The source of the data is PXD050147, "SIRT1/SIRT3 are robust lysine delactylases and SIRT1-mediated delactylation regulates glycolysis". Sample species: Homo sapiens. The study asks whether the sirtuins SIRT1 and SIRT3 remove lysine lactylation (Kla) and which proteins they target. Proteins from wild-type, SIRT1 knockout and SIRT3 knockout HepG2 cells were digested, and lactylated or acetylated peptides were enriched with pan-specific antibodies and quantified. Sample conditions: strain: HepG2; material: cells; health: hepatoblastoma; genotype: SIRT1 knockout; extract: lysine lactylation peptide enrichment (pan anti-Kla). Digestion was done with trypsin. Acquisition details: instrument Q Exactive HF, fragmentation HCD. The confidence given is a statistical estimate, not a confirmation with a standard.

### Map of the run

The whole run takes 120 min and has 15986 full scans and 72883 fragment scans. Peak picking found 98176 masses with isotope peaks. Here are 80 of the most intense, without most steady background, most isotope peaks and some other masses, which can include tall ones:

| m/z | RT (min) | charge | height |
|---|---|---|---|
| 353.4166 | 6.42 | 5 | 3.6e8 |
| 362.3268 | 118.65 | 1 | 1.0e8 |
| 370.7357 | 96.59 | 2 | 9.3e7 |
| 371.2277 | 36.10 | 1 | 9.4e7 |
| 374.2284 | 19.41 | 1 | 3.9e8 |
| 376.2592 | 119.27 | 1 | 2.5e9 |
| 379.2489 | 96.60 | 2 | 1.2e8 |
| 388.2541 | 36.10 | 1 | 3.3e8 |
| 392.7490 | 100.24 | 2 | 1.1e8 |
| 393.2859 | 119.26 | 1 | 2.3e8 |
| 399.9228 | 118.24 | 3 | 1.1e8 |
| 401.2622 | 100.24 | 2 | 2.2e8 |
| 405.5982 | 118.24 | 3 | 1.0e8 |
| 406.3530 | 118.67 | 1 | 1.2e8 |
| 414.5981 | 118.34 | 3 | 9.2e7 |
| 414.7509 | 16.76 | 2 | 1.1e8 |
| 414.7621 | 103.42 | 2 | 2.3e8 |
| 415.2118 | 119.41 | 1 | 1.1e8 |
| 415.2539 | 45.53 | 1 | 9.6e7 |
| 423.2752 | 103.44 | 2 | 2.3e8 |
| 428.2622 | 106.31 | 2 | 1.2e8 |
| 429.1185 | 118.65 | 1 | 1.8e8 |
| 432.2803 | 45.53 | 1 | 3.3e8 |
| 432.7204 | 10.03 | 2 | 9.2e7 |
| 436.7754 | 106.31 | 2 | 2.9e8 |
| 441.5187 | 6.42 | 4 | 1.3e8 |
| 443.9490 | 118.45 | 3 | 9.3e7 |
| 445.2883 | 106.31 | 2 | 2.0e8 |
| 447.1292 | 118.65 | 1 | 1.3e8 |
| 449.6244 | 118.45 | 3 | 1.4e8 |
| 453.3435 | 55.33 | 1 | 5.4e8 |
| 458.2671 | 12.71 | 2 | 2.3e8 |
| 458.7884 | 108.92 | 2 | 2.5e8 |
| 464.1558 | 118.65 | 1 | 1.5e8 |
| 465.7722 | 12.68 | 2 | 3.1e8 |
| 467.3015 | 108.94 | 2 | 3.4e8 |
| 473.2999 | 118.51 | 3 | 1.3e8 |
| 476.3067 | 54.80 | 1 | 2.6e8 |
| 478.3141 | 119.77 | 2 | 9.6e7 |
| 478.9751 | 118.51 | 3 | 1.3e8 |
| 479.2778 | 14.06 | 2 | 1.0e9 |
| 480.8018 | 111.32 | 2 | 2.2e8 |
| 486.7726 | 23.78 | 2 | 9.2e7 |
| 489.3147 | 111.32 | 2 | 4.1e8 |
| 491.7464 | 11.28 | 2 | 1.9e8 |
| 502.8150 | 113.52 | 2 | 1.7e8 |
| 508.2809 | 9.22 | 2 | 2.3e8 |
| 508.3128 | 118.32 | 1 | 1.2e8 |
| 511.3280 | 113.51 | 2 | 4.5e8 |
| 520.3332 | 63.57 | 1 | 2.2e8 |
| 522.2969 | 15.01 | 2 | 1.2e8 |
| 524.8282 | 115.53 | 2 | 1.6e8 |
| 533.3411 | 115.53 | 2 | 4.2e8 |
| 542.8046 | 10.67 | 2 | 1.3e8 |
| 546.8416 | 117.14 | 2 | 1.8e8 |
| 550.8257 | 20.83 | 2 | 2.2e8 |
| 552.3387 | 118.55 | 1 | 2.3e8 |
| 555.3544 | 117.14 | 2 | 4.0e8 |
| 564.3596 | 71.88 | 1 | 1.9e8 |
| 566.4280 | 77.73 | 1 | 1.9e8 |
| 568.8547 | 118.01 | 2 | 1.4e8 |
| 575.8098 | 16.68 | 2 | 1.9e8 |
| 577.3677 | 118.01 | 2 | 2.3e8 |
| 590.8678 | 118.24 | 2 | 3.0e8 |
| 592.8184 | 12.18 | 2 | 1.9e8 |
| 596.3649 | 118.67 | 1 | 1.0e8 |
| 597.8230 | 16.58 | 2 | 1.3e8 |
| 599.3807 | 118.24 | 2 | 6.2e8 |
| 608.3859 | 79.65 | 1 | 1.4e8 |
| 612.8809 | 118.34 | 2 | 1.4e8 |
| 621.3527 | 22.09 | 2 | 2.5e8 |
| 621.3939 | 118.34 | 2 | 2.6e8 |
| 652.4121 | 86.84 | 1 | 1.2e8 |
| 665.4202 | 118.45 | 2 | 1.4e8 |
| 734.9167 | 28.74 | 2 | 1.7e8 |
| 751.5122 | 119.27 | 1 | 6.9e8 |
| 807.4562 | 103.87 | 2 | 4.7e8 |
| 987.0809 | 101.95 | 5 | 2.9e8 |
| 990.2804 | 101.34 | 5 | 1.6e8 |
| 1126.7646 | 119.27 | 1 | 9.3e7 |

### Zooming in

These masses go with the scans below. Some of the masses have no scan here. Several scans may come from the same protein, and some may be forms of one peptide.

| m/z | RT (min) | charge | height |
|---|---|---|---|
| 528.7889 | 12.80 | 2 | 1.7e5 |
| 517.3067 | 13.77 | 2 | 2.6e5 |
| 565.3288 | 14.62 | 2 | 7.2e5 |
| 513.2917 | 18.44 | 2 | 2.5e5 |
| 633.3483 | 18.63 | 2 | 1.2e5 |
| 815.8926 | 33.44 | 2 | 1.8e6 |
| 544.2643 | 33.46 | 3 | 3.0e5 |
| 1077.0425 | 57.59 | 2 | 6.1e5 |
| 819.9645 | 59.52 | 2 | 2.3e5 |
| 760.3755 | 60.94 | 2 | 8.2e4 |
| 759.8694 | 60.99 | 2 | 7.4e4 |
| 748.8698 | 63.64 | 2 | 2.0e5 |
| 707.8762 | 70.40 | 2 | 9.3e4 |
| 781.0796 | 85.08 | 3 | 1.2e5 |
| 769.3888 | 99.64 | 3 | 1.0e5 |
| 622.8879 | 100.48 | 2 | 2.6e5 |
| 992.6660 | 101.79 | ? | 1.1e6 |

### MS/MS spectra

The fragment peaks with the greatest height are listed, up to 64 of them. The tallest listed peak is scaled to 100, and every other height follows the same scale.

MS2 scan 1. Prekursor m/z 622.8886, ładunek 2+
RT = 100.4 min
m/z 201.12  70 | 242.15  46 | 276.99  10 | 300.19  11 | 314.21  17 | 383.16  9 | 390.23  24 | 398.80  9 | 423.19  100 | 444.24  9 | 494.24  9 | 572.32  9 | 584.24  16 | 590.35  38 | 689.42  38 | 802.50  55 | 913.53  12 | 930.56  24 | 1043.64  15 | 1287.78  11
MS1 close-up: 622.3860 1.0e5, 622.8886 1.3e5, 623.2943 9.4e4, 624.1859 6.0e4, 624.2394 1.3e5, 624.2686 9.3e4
Ions assigned: {"b2": 201.12, "int. LQ": 242.15, "int. VK[Lactyl]": 300.19, "b3": 314.21, "y4": 390.23, "y5": 590.35, "y6": 689.42, "y7": 802.50, "y8-NH3": 913.53, "y8": 930.56, "y9": 1043.64}
Likeliest peptide: SLLQLVK[Lactyl]TAAK via the M+1 peak
Assignment confidence: 90%
Alternatives: none

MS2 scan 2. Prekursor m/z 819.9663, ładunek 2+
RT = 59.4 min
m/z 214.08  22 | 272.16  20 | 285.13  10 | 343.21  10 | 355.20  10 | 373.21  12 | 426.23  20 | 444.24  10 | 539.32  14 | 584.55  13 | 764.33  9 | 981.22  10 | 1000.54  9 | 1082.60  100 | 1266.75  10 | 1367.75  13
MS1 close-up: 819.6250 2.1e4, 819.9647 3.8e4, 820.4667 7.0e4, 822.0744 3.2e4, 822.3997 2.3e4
Ions assigned: {"b2": 272.16, "y3": 343.21, "b3-H2O": 355.20, "b3": 373.21, "b4-H2O": 426.23, "b4": 444.24, "b5-H2O": 539.32, "b11": 1082.60, "y14": 1367.75}
Likeliest peptide: AK[Lactyl]TALPAQSAATLPAR
Assignment confidence: 40%
Alternatives: none

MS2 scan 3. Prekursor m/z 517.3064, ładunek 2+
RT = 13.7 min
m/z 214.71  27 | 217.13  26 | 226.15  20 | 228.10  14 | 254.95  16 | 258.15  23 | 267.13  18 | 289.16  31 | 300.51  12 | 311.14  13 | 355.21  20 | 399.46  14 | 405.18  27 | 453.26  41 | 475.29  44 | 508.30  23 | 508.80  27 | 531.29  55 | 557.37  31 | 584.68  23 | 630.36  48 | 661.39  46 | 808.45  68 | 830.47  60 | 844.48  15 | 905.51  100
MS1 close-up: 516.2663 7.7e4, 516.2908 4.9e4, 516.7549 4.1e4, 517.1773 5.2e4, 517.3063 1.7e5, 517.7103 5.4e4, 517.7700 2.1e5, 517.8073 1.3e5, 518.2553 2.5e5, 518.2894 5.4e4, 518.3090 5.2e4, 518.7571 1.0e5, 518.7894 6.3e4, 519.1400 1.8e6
Ions assigned: {"b2": 226.15, "y4-H2O++": 258.15, "b3-H2O": 355.21, "y7++": 453.26, "precursor-H2O++": 508.30, "precursor-NH3++": 508.80, "b5": 630.36, "y5": 661.39, "y6": 808.45, "b6": 830.47, "y7": 905.51}
Likeliest peptide: KPFKEK[Lactyl]GK
Assignment confidence: 80%
Alternatives: KPFKEKGK[Lactyl] (10%)
The doubt is over which residue is modified.

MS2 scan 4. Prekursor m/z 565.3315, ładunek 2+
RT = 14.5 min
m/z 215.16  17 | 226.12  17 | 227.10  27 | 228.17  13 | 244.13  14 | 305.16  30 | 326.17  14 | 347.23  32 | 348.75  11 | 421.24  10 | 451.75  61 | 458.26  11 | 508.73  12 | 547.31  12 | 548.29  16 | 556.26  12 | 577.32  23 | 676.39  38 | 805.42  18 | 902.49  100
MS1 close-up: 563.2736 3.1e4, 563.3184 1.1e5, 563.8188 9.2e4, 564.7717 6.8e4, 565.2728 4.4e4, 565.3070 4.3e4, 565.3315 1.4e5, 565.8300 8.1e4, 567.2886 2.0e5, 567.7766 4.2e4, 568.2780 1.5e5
Ions assigned: {"int. PE": 227.10, "b2": 228.17, "int. VPE": 326.17, "y2": 347.23, "y7++": 451.75, "y3-H2O": 458.26, "int. PEVTE": 556.26, "y4": 577.32, "y5": 676.39, "y6": 805.42, "y7": 902.49}
Likeliest peptide: KVPEVTEK[Lactyl]K
Assignment confidence: 65%
Alternatives: KVPEVTEKK[Lactyl] (25%)
The doubt is over which residue is modified.

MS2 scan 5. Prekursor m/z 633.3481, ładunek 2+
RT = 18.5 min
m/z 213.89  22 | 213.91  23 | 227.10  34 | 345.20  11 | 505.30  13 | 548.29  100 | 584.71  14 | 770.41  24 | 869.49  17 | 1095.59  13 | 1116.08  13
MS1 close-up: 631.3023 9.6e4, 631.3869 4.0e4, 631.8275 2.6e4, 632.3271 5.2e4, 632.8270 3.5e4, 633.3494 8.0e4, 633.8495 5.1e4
Ions assigned: {"int. PE": 227.10, "y4": 505.30, "y9++": 548.29, "y6": 770.41, "y7": 869.49, "y9": 1095.59}
Likeliest peptide: GLPEVHQSK[Lactyl]AK
Assignment confidence: 35%
Alternatives: none

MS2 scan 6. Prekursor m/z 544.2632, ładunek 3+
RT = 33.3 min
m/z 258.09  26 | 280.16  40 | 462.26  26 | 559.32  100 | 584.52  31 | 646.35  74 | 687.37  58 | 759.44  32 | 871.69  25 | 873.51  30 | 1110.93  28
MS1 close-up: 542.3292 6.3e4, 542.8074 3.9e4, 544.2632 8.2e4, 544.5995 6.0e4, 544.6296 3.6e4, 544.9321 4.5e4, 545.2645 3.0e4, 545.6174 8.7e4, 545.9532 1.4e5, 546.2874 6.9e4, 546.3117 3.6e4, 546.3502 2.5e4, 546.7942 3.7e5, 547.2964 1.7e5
Ions assigned: {"b2": 258.09, "y4++": 280.16, "y3": 462.26, "y4": 559.32, "y5": 646.35, "y6": 759.44}
Likeliest peptide: PC[Carbamidomethyl]SEETPAISPSK[Lactyl]R
Assignment confidence: 40%
Alternatives: none

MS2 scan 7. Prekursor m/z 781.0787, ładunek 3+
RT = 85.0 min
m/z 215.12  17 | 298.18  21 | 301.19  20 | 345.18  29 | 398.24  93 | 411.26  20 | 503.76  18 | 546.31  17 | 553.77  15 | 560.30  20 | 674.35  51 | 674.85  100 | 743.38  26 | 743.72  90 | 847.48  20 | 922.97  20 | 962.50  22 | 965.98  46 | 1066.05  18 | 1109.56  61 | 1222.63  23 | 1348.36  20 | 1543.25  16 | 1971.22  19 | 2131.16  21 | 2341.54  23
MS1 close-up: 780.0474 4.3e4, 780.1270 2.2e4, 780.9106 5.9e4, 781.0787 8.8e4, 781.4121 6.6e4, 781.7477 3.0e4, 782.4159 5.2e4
Ions assigned: {"b3": 411.26, "b11++": 560.30, "y21+++": 743.38, "y9": 962.50, "y19++": 965.98, "y20++": 1066.05, "y10": 1109.56, "y11": 1222.63}
Likeliest peptide: IPK[Lactyl]SASAPSAHLFDSSQLVSAR
Assignment confidence: 40%
Alternatives: none

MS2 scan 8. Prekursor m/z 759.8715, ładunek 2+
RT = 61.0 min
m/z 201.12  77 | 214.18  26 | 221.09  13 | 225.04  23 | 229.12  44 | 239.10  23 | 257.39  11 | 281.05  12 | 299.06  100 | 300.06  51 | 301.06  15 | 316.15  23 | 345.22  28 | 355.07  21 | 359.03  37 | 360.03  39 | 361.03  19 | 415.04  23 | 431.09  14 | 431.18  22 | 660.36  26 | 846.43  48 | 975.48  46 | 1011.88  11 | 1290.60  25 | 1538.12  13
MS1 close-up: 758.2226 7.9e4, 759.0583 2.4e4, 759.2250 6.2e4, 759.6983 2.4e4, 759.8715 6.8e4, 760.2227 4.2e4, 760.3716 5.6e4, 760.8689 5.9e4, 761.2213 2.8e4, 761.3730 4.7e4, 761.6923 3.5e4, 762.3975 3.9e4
Ions assigned: {"a2": 201.12, "b2": 229.12, "b3": 316.15, "y3": 345.22, "b4": 431.18, "y5": 660.36, "y7": 846.43, "y8": 975.48, "y11": 1290.60}
Likeliest peptide: DISDIEGEK[Lactyl]DGIR
Assignment confidence: 75%
Alternatives: none

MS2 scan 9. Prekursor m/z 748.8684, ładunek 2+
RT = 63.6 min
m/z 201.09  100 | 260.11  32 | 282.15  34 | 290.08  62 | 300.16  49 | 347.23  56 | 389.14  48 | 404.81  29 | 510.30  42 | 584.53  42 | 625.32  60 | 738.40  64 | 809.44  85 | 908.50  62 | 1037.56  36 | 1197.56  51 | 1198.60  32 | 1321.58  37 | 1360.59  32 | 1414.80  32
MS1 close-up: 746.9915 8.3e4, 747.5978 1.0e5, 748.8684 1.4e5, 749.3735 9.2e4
Ions assigned: {"b2": 201.09, "int. VC[Carbamidomethyl]": 260.11, "b3-H2O": 282.15, "int. C[Carbamidomethyl]E": 290.08, "b3": 300.16, "y2": 347.23, "y3": 510.30, "y4": 625.32, "y5": 738.40, "y6": 809.44, "y7": 908.50, "y8": 1037.56, "y9": 1197.56}
Likeliest peptide: EAVC[Carbamidomethyl]EVALDYK[Lactyl]K
Assignment confidence: 55%
Alternatives: EAVC[Carbamidomethyl]EVALDYKK[Lactyl] (15%)
The doubt is over which residue is modified.

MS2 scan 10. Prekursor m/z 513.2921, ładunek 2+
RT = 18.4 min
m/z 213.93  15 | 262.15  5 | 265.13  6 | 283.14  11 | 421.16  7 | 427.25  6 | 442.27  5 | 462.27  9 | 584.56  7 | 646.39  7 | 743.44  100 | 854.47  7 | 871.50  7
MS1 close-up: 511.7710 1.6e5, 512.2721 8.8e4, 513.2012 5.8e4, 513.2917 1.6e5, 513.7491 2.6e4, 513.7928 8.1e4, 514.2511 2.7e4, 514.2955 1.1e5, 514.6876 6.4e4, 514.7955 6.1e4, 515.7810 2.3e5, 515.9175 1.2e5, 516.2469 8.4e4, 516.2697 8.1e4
Ions assigned: {"y2": 262.15, "b3-H2O": 265.13, "b3": 283.14, "y7-H2O++": 427.25, "y3": 462.27, "y5": 646.39, "y6": 743.44, "y7-NH3": 854.47, "y7": 871.50}
Likeliest peptide: GPQPALK[Lactyl]SR
Assignment confidence: 90%
Alternatives: none

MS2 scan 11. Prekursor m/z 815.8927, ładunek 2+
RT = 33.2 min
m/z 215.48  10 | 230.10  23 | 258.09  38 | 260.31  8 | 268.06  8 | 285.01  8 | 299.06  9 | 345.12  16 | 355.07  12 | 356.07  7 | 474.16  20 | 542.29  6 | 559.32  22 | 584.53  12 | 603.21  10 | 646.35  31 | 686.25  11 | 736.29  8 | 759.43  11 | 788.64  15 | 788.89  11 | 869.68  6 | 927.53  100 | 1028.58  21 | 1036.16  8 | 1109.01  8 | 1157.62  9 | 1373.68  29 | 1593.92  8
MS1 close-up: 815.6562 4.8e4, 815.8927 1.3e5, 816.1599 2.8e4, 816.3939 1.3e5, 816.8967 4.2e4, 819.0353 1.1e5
Ions assigned: {"a2": 230.10, "b2": 258.09, "b3": 345.12, "b4": 474.16, "y4-NH3": 542.29, "y4": 559.32, "b5": 603.21, "y5": 646.35, "b6-H2O": 686.25, "y6": 759.43, "y8": 927.53, "y9": 1028.58, "y10": 1157.62, "y12": 1373.68}
Likeliest peptide: PC[Carbamidomethyl]SEETPAISPSK[Lactyl]R
Assignment confidence: 90%
Alternatives: none

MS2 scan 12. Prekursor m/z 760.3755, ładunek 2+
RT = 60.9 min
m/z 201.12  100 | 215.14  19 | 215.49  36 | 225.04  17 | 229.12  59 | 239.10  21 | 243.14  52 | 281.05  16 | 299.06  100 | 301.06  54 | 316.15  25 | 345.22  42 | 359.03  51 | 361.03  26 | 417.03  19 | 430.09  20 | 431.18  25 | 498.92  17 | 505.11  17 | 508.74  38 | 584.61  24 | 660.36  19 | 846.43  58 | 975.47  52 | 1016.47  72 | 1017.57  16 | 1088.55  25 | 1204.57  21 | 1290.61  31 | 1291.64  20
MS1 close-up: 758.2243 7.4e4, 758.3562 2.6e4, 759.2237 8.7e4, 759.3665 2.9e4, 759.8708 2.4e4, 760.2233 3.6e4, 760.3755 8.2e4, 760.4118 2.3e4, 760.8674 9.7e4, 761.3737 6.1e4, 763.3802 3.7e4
Ions assigned: {"a2": 201.12, "int. IE-CO": 215.14, "b2": 229.12, "int. IE": 243.14, "b3": 316.15, "y3": 345.22, "b4": 431.18, "y5": 660.36, "y7": 846.43, "y8": 975.47, "y9": 1088.55, "y11": 1290.61}
Likeliest peptide: DISDIEGEK[Lactyl]DGIR via the M+1 peak
Assignment confidence: 90%
Alternatives: none

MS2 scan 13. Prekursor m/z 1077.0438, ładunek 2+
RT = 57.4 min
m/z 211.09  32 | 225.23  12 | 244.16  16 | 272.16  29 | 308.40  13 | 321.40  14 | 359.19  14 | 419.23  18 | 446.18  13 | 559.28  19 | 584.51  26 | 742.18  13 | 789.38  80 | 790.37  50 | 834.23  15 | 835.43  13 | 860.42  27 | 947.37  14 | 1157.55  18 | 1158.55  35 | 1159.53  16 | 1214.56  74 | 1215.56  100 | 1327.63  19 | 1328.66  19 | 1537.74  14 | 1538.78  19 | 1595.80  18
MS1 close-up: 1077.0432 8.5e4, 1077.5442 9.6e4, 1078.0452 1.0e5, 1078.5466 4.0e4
Ions assigned: {"a2": 244.16, "b2": 272.16, "b3": 359.19, "y5": 419.23, "b5": 559.28, "y9": 789.38, "y10": 860.42, "y13": 1157.55, "y14": 1214.56, "y14 iso1": 1215.56}
Likeliest peptide: K[Lactyl]ASAEGPLLGPEAAPSGEGAGSK
Assignment confidence: 40%
Alternatives: none

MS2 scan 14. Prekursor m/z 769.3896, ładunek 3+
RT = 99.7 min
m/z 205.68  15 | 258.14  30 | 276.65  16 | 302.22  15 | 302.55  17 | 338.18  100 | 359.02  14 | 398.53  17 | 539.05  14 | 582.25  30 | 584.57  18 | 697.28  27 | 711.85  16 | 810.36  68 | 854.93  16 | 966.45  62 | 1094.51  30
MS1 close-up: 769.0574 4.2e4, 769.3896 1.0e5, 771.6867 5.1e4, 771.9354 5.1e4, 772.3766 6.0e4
Ions assigned: {"b3": 258.14, "y2": 338.18, "y4": 582.25, "y5": 697.28, "y6": 810.36, "y8": 966.45, "y10": 1094.51}
Likeliest peptide: SGLAAK[Lactyl]HFIDVGAGVIDEDYR via the M+1 peak
Assignment confidence: 40%
Alternatives: none

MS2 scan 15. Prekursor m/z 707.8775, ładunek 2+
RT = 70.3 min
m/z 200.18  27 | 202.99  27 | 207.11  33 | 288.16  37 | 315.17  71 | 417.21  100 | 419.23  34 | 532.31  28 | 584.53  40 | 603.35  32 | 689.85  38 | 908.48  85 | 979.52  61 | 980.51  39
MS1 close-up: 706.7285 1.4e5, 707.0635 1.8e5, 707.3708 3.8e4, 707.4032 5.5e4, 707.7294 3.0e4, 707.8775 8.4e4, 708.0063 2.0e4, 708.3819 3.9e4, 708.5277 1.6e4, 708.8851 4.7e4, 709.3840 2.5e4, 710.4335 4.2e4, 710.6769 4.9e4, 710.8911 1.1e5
Ions assigned: {"a2": 207.11, "y3-NH3": 288.16, "b3-H2O": 417.21, "y4": 419.23, "y5": 532.31, "y6": 603.35, "y9": 908.48, "y10": 979.52}
Likeliest peptide: FSK[Lactyl]AGFTALNASK via the M+1 peak
Assignment confidence: 40%
Alternatives: none

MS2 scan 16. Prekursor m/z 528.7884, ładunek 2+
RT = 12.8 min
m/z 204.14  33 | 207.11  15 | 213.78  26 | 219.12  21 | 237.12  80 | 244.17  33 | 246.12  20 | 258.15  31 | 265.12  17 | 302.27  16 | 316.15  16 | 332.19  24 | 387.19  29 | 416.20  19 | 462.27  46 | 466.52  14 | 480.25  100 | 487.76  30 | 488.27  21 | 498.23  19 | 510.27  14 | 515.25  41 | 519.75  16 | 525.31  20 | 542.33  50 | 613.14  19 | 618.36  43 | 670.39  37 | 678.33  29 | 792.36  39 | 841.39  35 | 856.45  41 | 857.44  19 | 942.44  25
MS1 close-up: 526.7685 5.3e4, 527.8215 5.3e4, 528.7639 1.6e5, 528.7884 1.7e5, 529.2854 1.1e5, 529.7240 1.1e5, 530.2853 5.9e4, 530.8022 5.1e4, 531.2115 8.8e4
Ions assigned: {"y2": 204.14, "b2": 258.15, "y3": 332.19, "b3": 387.19, "b5-NH3": 498.23, "b5": 515.25, "y5-NH3": 525.31, "y5": 542.33, "y7": 670.39, "y9": 856.45}
Likeliest peptide: K[Lactyl]GEGAPIQGK
Assignment confidence: 75%
Alternatives: none

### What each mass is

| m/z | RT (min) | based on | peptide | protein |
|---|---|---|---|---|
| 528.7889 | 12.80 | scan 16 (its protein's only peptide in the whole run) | K[Lactyl]GEGAPIQGK (uncertain) | RRBP1, if the peptide is right (rests on one peptide) |
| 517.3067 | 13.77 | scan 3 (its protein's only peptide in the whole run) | KPFKEK[Lactyl]GK (site uncertain) | FRG2B (or a close relative) (rests on one peptide) |
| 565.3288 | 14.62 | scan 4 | KVPEVTEK[Lactyl]K (site uncertain) | CHLSN |
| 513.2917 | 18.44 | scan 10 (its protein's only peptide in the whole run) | GPQPALK[Lactyl]SR | SSH3 (rests on one peptide) |
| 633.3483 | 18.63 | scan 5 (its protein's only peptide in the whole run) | GLPEVHQSK[Lactyl]AK (only a guess) | UBN1, if the peptide is right (rests on one peptide) |
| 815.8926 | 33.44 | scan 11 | PC[Carbamidomethyl]SEETPAISPSK[Lactyl]R | a variant or close relative of DUT |
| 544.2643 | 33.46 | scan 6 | PC[Carbamidomethyl]SEETPAISPSK[Lactyl]R (only a guess) | a variant or close relative of DUT, if the peptide is right |
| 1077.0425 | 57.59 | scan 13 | K[Lactyl]ASAEGPLLGPEAAPSGEGAGSK (only a guess) | CHLSN, if the peptide is right |
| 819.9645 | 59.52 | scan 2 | AK[Lactyl]TALPAQSAATLPAR (only a guess) | SPTBN1, if the peptide is right |
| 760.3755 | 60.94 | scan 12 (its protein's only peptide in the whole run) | DISDIEGEK[Lactyl]DGIR via the M+1 peak | HK2 (rests on one peptide) |
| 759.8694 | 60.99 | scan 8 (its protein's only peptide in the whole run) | DISDIEGEK[Lactyl]DGIR (uncertain) | HK2, if the peptide is right (rests on one peptide) |
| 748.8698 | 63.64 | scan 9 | EAVC[Carbamidomethyl]EVALDYK[Lactyl]K (uncertain) | SPTBN1, if the peptide is right |
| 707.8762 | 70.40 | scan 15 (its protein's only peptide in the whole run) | FSK[Lactyl]AGFTALNASK via the M+1 peak (only a guess) | UBN1, if the peptide is right (rests on one peptide) |
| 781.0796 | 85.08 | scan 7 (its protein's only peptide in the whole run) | IPK[Lactyl]SASAPSAHLFDSSQLVSAR (only a guess) | JMY, if the peptide is right (rests on one peptide) |
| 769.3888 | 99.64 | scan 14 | SGLAAK[Lactyl]HFIDVGAGVIDEDYR via the M+1 peak (only a guess) | DUT, if the peptide is right |
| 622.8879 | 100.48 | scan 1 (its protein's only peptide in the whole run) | SLLQLVK[Lactyl]TAAK via the M+1 peak | UBN1 (rests on one peptide) |
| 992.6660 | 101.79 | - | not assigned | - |